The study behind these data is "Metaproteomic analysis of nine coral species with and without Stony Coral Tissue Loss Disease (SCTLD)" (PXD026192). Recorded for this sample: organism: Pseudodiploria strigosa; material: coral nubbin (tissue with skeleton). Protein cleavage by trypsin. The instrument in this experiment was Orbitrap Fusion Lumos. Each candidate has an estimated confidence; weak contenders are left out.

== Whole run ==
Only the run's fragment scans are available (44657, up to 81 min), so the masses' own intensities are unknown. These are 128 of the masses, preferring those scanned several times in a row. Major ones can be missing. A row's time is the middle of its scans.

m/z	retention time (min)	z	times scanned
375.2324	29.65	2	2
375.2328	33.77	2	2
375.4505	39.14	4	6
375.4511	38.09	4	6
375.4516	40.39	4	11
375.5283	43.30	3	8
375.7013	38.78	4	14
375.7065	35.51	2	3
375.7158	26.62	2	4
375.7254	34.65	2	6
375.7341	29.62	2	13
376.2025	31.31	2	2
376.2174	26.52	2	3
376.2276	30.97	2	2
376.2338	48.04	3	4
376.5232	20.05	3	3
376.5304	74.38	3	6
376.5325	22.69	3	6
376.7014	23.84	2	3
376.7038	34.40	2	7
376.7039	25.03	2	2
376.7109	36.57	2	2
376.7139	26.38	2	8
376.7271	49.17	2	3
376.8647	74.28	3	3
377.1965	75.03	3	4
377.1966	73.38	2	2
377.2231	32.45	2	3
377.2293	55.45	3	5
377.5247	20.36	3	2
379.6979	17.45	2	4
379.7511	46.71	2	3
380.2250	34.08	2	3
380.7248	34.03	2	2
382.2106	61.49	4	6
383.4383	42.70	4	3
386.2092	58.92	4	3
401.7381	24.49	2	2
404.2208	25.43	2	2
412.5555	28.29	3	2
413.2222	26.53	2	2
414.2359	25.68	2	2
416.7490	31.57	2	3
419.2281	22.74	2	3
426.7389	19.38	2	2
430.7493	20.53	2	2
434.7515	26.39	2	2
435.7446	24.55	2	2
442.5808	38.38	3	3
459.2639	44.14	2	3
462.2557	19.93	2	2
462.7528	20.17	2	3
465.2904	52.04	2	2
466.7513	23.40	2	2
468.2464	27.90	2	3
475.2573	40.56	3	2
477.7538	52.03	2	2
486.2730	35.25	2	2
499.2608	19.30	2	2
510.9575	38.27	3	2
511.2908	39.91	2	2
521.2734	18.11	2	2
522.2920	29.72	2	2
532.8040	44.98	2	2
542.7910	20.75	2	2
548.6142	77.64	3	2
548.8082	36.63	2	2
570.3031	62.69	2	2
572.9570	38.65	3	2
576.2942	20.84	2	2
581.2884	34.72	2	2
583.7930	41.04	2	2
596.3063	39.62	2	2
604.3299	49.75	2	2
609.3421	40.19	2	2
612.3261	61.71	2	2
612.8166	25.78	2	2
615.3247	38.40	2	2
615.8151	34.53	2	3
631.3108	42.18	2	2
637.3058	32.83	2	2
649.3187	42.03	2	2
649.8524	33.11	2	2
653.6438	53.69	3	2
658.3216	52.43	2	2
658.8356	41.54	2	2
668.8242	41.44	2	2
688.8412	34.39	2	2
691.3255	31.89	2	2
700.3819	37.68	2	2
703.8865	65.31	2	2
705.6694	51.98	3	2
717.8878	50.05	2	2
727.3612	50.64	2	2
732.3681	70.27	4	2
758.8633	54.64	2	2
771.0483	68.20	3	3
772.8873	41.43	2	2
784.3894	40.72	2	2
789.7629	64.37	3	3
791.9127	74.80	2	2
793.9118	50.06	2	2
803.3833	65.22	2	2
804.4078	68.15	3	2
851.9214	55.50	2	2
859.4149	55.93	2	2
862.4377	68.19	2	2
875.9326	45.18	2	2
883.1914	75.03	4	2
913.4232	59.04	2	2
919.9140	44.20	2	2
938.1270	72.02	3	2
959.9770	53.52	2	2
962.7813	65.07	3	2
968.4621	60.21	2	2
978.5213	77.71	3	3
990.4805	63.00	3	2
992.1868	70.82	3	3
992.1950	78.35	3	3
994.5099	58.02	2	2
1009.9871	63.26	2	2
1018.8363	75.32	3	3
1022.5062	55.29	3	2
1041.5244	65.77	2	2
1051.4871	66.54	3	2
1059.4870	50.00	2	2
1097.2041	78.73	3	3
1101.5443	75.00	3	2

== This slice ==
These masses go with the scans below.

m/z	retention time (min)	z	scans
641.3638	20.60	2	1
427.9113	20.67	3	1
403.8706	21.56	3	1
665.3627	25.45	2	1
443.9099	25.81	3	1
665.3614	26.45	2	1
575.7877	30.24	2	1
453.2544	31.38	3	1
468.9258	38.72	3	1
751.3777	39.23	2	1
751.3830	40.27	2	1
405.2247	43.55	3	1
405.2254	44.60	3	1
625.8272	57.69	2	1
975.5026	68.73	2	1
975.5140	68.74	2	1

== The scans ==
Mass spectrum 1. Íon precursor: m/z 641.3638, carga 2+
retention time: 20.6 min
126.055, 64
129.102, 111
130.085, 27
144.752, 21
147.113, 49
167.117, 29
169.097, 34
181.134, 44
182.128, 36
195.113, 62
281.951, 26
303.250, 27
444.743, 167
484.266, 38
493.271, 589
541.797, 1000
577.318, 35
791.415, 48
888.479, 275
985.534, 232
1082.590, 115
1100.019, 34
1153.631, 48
Fragment ions: 147.11 y1, 888.48 y9, 444.74 y9^2, 985.53 y10, 493.27 y10^2, 1082.59 y11, 541.80 y11^2, 1153.63 y12, 577.32 y12^2, 129.10 y1-H2O, 130.09 y1-NH3, 484.27 y10-H2O^2, 182.13 b2-H2O, 167.12 PP-CO internal, 169.10 AP internal, 195.11 PP internal
Candidate: KAPPPSGASQTIK, probability 0.99

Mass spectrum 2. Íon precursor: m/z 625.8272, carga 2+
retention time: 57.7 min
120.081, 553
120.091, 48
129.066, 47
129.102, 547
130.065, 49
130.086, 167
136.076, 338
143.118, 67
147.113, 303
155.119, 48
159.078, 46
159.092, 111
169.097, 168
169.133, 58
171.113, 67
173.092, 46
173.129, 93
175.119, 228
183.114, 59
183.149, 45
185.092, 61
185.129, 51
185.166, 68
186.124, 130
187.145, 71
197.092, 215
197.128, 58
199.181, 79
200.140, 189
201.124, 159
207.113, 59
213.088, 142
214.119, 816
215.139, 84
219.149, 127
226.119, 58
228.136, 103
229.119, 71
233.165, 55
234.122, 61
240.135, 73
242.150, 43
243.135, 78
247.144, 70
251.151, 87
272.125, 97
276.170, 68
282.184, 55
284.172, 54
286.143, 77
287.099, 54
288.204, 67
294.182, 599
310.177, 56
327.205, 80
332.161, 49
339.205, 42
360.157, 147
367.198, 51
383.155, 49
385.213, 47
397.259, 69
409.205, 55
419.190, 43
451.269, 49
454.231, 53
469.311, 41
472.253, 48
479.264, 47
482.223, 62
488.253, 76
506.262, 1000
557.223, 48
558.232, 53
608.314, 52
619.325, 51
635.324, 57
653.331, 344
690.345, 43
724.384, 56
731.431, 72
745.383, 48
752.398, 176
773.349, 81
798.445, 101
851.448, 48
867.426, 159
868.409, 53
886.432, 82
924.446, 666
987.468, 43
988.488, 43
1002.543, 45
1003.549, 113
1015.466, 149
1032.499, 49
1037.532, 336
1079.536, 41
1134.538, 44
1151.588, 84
Fragment ions: -
Candidate: unidentified

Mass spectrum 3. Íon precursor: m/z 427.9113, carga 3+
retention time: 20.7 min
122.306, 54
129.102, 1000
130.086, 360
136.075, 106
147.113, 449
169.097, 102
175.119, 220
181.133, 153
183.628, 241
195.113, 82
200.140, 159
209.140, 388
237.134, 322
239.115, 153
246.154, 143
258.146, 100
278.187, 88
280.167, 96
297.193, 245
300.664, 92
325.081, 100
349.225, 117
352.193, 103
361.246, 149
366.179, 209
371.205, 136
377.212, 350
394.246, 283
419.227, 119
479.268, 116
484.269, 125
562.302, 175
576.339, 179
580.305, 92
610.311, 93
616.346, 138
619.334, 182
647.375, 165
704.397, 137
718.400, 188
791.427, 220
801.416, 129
Fragment ions: 147.11 y1, 361.25 y3, 576.34 y5, 647.38 y6, 704.40 y7, 791.43 y8, 200.14 b2, 297.19 b3, 394.25 b4, 246.15 b5^2, 129.10 y1-H2O, 130.09 y1-NH3, 484.27 y10-H2O^2, 280.17 b3-NH3
Candidate: KAPPPSGASQTIK, probability 0.99

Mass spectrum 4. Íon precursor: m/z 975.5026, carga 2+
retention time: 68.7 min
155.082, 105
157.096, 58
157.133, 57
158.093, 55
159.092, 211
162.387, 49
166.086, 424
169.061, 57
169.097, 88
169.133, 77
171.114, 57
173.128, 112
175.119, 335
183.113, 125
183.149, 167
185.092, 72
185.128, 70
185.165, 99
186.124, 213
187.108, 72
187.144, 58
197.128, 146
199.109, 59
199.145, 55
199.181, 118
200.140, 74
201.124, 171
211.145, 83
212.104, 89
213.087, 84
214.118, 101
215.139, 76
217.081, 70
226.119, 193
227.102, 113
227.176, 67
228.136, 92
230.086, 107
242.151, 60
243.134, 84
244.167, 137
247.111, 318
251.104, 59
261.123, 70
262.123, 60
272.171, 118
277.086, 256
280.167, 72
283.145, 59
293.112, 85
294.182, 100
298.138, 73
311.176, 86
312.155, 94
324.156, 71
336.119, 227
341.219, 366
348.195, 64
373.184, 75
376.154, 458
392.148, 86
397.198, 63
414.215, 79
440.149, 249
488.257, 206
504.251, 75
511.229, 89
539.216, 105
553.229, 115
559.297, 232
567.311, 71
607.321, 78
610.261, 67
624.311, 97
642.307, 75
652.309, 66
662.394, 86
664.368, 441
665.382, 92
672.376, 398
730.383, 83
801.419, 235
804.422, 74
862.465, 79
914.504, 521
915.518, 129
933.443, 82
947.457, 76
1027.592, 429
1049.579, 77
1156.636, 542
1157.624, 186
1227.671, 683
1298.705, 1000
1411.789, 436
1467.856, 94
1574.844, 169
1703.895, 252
Fragment ions: 175.12 y1, 488.26 y5, 559.30 y6, 672.38 y7, 801.42 y8, 914.50 y9, 1027.59 y10, 1156.64 y11, 1227.67 y12, 1298.71 y13, 1411.79 y14, 1574.84 y15, 1703.90 y16, 247.11 b2, 376.15 b3, 539.22 b4, 652.31 b5, 158.09 y1-NH3, 414.22 y4-NH3, 183.11 b2-CH4SO, 312.16 b3-CH4SO, 157.13 LA-CO internal, 185.13 LA internal, 199.18 IL-CO internal, 215.14 EI-CO internal, 227.18 IL internal, 242.15 LAG internal, 243.13 EI internal, 277.09 M[+15.9949]E internal, 293.11 EY internal, 440.15 M[+15.9949]EY internal, 553.23 M[+15.9949]EYL internal
Candidate: VM[+15.9949]EYLAAEILELAGNAAR, probability 0.99

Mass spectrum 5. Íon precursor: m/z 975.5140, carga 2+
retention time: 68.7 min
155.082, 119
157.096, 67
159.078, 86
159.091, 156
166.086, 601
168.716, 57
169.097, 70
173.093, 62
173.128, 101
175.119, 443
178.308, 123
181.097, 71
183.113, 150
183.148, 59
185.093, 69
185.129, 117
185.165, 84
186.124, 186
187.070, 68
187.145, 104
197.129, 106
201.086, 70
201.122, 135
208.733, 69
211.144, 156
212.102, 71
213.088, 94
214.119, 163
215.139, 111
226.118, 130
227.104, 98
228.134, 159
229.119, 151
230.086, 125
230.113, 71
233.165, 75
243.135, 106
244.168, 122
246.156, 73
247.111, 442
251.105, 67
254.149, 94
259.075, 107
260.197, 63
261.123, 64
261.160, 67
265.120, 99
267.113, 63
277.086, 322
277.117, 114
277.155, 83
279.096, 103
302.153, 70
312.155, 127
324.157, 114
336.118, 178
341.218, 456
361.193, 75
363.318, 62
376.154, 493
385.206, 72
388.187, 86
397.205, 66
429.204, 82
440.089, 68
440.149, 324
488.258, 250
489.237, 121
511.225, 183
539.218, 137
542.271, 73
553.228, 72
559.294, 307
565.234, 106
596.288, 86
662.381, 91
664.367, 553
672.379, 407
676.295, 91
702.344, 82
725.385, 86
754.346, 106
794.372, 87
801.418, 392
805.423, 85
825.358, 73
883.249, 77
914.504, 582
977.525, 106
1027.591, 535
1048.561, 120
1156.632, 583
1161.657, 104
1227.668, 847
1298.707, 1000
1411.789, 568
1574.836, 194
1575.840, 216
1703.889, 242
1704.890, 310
The same precursor as scan 4 and at about the same time. Recurring here: that scan's y8, y9, y10, y11, y12, y13, y14 and y16.
Fragment ions: 175.12 y1, 246.16 y2, 488.26 y5, 559.29 y6, 672.38 y7, 801.42 y8, 914.50 y9, 1027.59 y10, 1156.63 y11, 1227.67 y12, 1298.71 y13, 1411.79 y14, 1703.89 y16, 247.11 b2, 376.15 b3, 539.22 b4, 794.37 b7, 542.27 y6-NH3, 183.11 b2-CH4SO, 312.16 b3-CH4SO, 511.23 a4, 173.09 AE-CO internal, 185.13 LA internal, 201.09 AE internal, 215.14 EI-CO internal, 243.14 EI internal, 259.08 M[+15.9949]E-H2O internal, 277.09 M[+15.9949]E internal, 277.16 YL internal, 385.21 LAAE internal, 440.15 M[+15.9949]EY internal, 1704.89 y16 13C
Candidate: VM[+15.9949]EYLAAEILELAGNAAR, probability 0.90

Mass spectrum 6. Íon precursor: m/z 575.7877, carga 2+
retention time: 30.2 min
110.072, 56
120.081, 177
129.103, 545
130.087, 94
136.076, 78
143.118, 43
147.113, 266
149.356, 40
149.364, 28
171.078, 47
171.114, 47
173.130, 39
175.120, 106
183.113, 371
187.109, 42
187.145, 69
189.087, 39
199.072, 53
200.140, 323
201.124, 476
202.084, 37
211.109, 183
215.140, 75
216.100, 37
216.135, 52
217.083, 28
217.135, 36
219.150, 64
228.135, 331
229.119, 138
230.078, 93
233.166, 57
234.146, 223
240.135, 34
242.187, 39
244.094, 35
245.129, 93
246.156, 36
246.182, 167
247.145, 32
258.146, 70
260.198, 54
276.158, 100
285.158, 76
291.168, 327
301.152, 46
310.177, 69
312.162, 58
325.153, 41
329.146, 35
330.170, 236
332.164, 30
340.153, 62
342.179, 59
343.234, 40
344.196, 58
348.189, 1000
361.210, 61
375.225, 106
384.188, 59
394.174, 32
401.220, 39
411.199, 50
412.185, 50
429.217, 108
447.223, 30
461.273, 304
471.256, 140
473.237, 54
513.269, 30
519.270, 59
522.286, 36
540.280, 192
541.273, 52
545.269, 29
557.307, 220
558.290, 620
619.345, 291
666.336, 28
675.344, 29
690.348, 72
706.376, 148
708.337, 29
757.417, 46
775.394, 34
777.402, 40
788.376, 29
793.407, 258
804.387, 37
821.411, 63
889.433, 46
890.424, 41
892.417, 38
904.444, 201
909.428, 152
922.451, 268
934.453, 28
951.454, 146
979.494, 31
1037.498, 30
Fragment ions: 147.11 y1, 276.16 y2, 375.23 y3, 522.29 y4, 619.35 y5, 310.18 y5^2, 706.38 y6, 793.41 y7, 922.45 y8, 229.12 b2, 129.10 y1-H2O, 130.09 y1-NH3, 258.15 y2-H2O, 775.39 y7-H2O, 904.44 y8-H2O, 211.11 b2-H2O, 340.15 b3-H2O, 201.12 a2, 330.17 a3, 344.20 PFV internal, 473.24 PFVE internal, 120.08 immonium F
Candidate: EVESSPFVEK, probability 0.99

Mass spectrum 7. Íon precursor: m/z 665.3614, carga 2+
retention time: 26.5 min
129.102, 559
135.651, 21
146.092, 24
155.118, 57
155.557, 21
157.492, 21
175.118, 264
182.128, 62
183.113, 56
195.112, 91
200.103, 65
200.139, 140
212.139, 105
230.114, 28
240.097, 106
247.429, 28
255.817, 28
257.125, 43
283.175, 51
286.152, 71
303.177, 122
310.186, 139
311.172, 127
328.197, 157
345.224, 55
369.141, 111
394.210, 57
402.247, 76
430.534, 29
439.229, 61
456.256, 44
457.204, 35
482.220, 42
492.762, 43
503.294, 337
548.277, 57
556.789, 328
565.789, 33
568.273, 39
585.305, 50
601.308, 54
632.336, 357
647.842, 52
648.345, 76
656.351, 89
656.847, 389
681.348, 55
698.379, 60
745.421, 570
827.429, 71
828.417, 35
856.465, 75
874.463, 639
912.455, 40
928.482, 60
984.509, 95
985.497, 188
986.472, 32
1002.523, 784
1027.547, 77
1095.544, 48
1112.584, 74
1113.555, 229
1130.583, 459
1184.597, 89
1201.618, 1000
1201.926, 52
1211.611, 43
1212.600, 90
Fragment ions: 175.12 y1, 303.18 y2, 402.25 y3, 503.29 y4, 632.34 y5, 745.42 y6, 874.46 y7, 1002.52 y8, 1130.58 y9, 565.79 y9^2, 1201.62 y10, 601.31 y10^2, 200.14 b2, 328.20 b3, 456.26 b4, 585.31 b5, 698.38 b6, 827.43 b7, 928.48 b8, 1027.55 b9, 286.15 y2-NH3, 856.47 y7-H2O, 984.51 y8-H2O, 985.50 y8-NH3, 492.76 y8-H2O^2, 1112.58 y9-H2O, 1113.56 y9-NH3, 556.79 y9-H2O^2, 1184.60 y10-NH3, 182.13 b2-H2O, 183.11 b2-NH3, 310.19 b3-H2O, 311.17 b3-NH3, 439.23 b4-NH3, 568.27 b5-NH3, 681.35 b6-NH3, 656.35 prec-H2O^2, 656.85 prec-NH3^2, 200.10 AQ internal, 257.13 QQ internal, 457.20 AQQE internal
Candidate: KAQQELETVQR, probability 0.99

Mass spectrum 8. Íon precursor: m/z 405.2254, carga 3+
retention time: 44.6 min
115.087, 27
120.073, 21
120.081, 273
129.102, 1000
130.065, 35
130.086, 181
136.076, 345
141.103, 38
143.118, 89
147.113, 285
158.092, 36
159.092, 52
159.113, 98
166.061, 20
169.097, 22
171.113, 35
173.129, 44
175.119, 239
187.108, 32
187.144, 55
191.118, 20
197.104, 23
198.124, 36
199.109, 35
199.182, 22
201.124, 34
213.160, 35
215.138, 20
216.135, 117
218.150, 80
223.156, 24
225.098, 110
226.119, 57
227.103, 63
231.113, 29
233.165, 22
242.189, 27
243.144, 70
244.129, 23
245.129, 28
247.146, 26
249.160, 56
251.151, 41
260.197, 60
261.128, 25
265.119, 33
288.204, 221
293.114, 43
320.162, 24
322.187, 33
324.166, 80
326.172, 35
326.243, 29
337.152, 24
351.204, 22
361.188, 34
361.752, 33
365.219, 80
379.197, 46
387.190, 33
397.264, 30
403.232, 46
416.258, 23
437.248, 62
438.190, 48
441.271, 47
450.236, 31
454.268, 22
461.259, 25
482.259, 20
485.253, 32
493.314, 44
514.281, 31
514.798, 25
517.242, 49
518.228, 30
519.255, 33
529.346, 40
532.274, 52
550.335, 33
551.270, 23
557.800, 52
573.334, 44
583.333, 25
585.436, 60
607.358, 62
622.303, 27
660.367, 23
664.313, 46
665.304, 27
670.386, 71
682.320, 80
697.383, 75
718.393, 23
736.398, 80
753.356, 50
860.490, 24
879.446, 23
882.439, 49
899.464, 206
Fragment ions: 147.11 y1, 218.15 y2, 365.22 y3, 493.31 y4, 607.36 y5, 736.40 y6, 899.46 y7, 450.24 y7^2, 514.28 y8^2, 557.80 y9^2, 187.11 b2, 129.10 y1-H2O, 130.09 y1-NH3, 201.12 y2-NH3, 718.39 y6-H2O, 882.44 y7-NH3, 169.10 b2-H2O, 159.11 a2, 361.19 SKY-H2O internal, 379.20 SKY internal, 519.26 ENKF internal, 120.08 immonium F, 136.08 immonium Y
Candidate: VSKYENKFAK, probability 0.99

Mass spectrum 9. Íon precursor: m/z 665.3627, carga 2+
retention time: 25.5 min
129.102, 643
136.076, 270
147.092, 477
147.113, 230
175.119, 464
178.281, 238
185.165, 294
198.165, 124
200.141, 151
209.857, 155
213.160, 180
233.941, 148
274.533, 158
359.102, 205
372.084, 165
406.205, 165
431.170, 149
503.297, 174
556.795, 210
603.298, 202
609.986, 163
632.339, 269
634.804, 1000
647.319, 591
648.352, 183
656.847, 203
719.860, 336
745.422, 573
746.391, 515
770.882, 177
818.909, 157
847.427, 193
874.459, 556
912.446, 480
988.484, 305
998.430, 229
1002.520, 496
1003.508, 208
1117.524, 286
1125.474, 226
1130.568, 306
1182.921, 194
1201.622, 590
Same precursor as scan 7. Recurring here: that scan's y1, y4, y5, y6, y7, y8, y9 and y10.
Fragment ions: 175.12 y1, 503.30 y4, 632.34 y5, 745.42 y6, 874.46 y7, 1002.52 y8, 1130.57 y9, 1201.62 y10, 200.14 b2, 556.80 y9-H2O^2, 656.85 prec-NH3^2
Candidate: KAQQELETVQR, probability 0.99

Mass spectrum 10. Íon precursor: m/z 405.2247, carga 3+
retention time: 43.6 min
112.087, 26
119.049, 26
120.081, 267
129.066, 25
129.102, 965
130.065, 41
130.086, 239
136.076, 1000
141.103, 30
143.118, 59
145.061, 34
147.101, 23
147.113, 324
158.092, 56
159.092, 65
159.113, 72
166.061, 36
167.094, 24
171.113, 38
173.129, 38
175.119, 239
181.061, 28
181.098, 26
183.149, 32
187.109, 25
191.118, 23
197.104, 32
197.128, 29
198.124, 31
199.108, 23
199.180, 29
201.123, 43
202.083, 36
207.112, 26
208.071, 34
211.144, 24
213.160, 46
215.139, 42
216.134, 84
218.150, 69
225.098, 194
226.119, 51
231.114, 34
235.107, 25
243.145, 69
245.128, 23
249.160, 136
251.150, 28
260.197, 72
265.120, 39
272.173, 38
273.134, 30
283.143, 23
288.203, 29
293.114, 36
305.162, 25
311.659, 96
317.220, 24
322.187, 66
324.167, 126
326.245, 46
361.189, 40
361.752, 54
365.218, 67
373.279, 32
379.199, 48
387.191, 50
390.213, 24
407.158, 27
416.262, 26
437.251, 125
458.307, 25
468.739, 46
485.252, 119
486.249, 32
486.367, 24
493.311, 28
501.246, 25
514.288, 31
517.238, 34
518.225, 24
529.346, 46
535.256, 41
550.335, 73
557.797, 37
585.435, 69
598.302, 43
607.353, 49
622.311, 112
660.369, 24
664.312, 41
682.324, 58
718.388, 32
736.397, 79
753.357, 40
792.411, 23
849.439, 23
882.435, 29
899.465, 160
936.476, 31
Same precursor as scan 8. Recurring here: that scan's y2, y3, y4, y5, y6, y7, y8^2 and y9^2.
Fragment ions: 147.11 y1, 218.15 y2, 365.22 y3, 493.31 y4, 607.35 y5, 736.40 y6, 899.47 y7, 514.29 y8^2, 557.80 y9^2, 187.11 b2, 849.44 b7, 129.10 y1-H2O, 130.09 y1-NH3, 201.12 y2-NH3, 718.39 y6-H2O, 882.44 y7-NH3, 159.11 a2, 361.19 SKY-H2O internal, 379.20 SKY internal, 390.21 NKF internal, 407.16 YEN internal, 120.08 immonium F, 136.08 immonium Y
Candidate: VSKYENKFAK, probability 0.99

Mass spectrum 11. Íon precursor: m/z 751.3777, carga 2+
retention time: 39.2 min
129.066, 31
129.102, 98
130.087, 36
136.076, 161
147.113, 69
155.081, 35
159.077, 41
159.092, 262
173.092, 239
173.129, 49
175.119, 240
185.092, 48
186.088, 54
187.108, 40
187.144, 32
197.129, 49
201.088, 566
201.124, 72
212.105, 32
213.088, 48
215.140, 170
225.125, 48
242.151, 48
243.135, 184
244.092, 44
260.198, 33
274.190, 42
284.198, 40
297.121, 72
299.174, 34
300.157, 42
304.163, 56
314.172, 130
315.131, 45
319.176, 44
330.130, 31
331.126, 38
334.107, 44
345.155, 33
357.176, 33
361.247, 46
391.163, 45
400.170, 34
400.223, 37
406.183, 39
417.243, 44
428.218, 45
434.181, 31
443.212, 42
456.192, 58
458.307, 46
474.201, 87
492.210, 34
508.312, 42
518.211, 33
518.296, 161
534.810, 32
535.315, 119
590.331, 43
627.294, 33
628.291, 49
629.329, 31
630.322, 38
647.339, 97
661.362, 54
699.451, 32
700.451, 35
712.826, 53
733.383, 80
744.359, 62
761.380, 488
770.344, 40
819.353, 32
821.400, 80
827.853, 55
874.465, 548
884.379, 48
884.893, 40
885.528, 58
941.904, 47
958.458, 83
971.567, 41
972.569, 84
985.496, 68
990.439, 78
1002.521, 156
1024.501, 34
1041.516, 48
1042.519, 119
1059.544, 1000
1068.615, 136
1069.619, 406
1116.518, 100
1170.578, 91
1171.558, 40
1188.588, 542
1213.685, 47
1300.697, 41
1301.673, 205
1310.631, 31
Fragment ions: 175.12 y1, 304.16 y2, 417.24 y3, 518.30 y4, 647.34 y5, 761.38 y6, 874.47 y7, 1002.52 y8, 1059.54 y9, 1188.59 y10, 1301.67 y11, 201.09 b2, 314.17 b3, 443.21 b4, 628.29 b6, 400.22 y3-NH3, 629.33 y5-H2O, 744.36 y6-NH3, 985.50 y8-NH3, 1042.52 y9-NH3, 1170.58 y10-H2O, 1171.56 y10-NH3, 173.09 a2, 186.09 GQ internal, 187.14 TL-CO internal, 197.13 TL-H2O internal, 215.14 TL internal, 225.13 EL-H2O internal, 242.15 QL internal, 243.14 EL internal, 244.09 NE internal, 297.12 EGQ-H2O internal, 299.17 GQL internal, 300.16 LEG internal, 315.13 EGQ internal, 357.18 LNE internal, 428.22 LEGQ internal
Candidate: AELEGQLNETLER, probability 0.99

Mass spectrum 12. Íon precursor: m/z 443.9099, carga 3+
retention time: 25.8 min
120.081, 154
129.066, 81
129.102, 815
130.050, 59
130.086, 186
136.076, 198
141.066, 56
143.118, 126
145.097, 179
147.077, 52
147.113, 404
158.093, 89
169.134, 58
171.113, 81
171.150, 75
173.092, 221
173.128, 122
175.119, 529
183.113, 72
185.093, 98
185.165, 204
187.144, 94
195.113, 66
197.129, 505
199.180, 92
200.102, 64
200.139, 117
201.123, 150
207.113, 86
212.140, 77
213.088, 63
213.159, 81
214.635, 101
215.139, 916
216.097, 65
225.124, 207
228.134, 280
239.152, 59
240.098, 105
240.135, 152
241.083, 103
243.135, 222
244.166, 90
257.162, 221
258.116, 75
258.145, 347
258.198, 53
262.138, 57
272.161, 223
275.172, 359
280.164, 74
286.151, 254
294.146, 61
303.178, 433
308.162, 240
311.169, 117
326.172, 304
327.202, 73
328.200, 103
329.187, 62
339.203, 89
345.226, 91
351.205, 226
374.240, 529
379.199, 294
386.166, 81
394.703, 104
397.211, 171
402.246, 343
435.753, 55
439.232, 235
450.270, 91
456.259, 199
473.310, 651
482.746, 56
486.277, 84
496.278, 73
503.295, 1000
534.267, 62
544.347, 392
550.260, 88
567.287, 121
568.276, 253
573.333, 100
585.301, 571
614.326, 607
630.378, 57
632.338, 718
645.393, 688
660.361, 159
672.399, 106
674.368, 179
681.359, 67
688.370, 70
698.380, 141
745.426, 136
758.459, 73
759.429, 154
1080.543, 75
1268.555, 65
The same neutral mass as scan 7, at another charge. Shared peaks include scan 7's b5, b6, y1, y2, y3, y4, y5 and y6.
Fragment ions: 175.12 y1, 303.18 y2, 402.25 y3, 503.30 y4, 632.34 y5, 745.43 y6, 200.14 b2, 328.20 b3, 456.26 b4, 585.30 b5, 698.38 b6, 158.09 y1-NH3, 286.15 y2-NH3, 614.33 y5-H2O, 308.16 y5-NH3^2, 183.11 b2-NH3, 311.17 b3-NH3, 439.23 b4-NH3, 567.29 b5-H2O, 568.28 b5-NH3, 681.36 b6-NH3, 386.17 QQE internal
Candidate: KAQQELETVQR, probability 0.99

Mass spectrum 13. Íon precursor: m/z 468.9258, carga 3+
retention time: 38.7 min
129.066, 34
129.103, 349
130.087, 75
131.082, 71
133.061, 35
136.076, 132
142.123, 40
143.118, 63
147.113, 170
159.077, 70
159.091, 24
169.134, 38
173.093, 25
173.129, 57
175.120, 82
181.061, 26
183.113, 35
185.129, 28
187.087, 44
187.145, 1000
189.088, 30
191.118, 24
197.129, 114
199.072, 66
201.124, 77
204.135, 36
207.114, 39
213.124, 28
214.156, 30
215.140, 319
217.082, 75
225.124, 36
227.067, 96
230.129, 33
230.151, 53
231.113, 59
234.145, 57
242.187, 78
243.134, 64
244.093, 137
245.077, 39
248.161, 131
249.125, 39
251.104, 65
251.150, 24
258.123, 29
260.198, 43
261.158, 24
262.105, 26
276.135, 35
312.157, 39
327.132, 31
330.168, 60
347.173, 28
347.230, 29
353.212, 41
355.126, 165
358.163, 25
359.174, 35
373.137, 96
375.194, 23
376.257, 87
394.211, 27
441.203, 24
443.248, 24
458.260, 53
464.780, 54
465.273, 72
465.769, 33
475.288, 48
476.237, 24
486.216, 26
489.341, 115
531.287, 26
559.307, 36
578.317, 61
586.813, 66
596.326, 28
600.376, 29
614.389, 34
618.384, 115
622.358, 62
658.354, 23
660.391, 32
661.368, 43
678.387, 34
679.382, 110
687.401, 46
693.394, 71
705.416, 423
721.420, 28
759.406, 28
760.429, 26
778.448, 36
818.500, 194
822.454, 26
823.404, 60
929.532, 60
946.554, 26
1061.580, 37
Fragment ions: 147.11 y1, 248.16 y2, 376.26 y3, 489.34 y4, 618.38 y5, 705.42 y6, 353.21 y6^2, 818.50 y7, 946.55 y8, 1061.58 y9, 215.14 b2, 129.10 y1-H2O, 130.09 y1-NH3, 230.15 y2-H2O, 600.38 y5-H2O, 687.40 y6-H2O, 929.53 y8-NH3, 464.78 y8-H2O^2, 465.27 y8-NH3^2, 586.81 y10-H2O^2, 197.13 b2-H2O, 441.20 b4-H2O, 187.15 a2, 173.13 LS-CO internal, 183.11 LS-H2O internal, 189.09 SE-CO internal, 199.07 SE-H2O internal, 201.12 LS internal, 217.08 SE internal, 225.12 LE-H2O internal, 227.07 ED-H2O internal, 242.19 IK internal, 243.13 LE internal, 244.09 DQ internal, 245.08 ED internal, 312.16 LSE-H2O internal, 330.17 LSE internal, 355.13 EDQ-H2O internal, 358.16 LED internal, 373.14 EDQ internal, 443.25 LSEI internal, 458.26 SEIK internal
Candidate: TLEDQLSEIKTK, probability 0.99

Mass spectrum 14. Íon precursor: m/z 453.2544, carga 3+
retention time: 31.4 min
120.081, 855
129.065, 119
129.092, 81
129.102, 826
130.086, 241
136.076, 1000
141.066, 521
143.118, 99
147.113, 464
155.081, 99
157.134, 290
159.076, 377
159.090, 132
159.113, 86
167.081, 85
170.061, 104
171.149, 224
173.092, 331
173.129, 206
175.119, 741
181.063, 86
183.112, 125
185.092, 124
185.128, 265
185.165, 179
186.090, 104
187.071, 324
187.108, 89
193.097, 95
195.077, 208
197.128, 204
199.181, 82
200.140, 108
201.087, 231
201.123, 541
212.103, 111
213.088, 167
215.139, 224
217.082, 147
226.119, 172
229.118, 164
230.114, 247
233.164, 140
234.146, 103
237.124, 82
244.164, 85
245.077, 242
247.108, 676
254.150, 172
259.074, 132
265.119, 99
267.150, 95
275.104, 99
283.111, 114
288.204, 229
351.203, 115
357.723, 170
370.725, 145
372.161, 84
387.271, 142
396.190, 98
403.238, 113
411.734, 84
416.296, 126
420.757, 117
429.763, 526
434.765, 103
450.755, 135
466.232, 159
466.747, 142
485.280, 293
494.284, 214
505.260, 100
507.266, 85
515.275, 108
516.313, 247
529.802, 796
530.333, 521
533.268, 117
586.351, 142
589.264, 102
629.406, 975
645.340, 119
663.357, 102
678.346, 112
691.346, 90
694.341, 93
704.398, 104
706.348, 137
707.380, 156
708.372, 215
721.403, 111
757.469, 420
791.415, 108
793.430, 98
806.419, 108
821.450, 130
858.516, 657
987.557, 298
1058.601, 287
Fragment ions: -
Candidate: unidentified

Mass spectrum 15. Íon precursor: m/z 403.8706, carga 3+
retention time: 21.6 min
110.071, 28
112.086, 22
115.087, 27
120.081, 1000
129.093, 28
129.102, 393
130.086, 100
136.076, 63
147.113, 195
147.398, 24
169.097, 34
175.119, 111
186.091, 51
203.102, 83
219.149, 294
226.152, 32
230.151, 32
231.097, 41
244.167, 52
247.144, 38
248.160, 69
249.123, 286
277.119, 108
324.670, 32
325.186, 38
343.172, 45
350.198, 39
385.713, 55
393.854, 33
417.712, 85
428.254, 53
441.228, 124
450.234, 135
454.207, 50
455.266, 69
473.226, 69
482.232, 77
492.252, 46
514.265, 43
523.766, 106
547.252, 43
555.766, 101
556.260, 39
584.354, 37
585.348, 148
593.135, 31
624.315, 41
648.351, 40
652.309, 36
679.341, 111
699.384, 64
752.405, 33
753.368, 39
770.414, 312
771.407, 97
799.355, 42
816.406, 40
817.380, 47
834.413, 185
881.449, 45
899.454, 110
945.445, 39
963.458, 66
Fragment ions: 147.11 y1, 248.16 y2, 492.25 y4, 648.35 y5, 834.41 y7, 417.71 y7^2, 963.46 y8, 482.23 y8^2, 555.77 y9^2, 247.14 b2, 129.10 y1-H2O, 130.09 y1-NH3, 230.15 y2-H2O, 816.41 y7-H2O, 817.38 y7-NH3, 945.45 y8-H2O, 473.23 y8-H2O^2, 547.25 y9-NH3^2, 219.15 a2, 249.12 FE-CO internal, 277.12 FE internal, 343.17 GER internal, 112.09 immonium R-NH3, 120.08 immonium F
Candidate: VFEGERP[+15.9949]MTK, probability 0.55; alternatively VFEGERPM[+15.9949]TK, probability 0.40

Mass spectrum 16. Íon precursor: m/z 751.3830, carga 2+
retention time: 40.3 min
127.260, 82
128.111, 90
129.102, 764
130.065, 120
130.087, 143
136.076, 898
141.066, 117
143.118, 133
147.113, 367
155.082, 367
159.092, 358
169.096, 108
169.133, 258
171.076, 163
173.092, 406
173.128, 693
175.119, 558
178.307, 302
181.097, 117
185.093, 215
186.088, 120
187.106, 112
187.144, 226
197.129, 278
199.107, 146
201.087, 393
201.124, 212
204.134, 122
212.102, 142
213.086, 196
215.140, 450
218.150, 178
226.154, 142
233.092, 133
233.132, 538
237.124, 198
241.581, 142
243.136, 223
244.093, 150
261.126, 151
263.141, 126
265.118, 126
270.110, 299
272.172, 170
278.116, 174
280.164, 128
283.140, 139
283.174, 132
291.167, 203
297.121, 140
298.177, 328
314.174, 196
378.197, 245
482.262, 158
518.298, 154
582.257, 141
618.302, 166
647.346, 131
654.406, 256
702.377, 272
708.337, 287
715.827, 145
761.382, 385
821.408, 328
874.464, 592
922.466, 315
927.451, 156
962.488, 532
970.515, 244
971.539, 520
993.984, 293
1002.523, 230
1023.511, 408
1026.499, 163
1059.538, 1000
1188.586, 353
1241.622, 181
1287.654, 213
Same precursor as scan 11. The peaks in common include that scan's y1, y4, y5, y6, y7, y8, y9 and y10.
Fragment ions: 175.12 y1, 518.30 y4, 647.35 y5, 761.38 y6, 874.46 y7, 1002.52 y8, 1059.54 y9, 1188.59 y10, 201.09 b2, 314.17 b3, 173.09 a2
Candidate: AELEGQLNETLER, probability 0.99

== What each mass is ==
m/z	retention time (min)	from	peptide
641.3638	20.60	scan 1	KAPPPSGASQTIK
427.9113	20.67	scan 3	KAPPPSGASQTIK
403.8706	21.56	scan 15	VFEGERP[+15.9949]MTK (site uncertain)
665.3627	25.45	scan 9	KAQQELETVQR
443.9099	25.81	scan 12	KAQQELETVQR
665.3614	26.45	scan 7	KAQQELETVQR
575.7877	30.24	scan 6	EVESSPFVEK
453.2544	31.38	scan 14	unlabelled
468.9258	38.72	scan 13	TLEDQLSEIKTK
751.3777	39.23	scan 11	AELEGQLNETLER
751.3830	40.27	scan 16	AELEGQLNETLER
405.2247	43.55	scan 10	VSKYENKFAK
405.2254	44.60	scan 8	VSKYENKFAK
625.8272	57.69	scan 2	unlabelled
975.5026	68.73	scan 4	VM[+15.9949]EYLAAEILELAGNAAR
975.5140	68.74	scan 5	VM[+15.9949]EYLAAEILELAGNAAR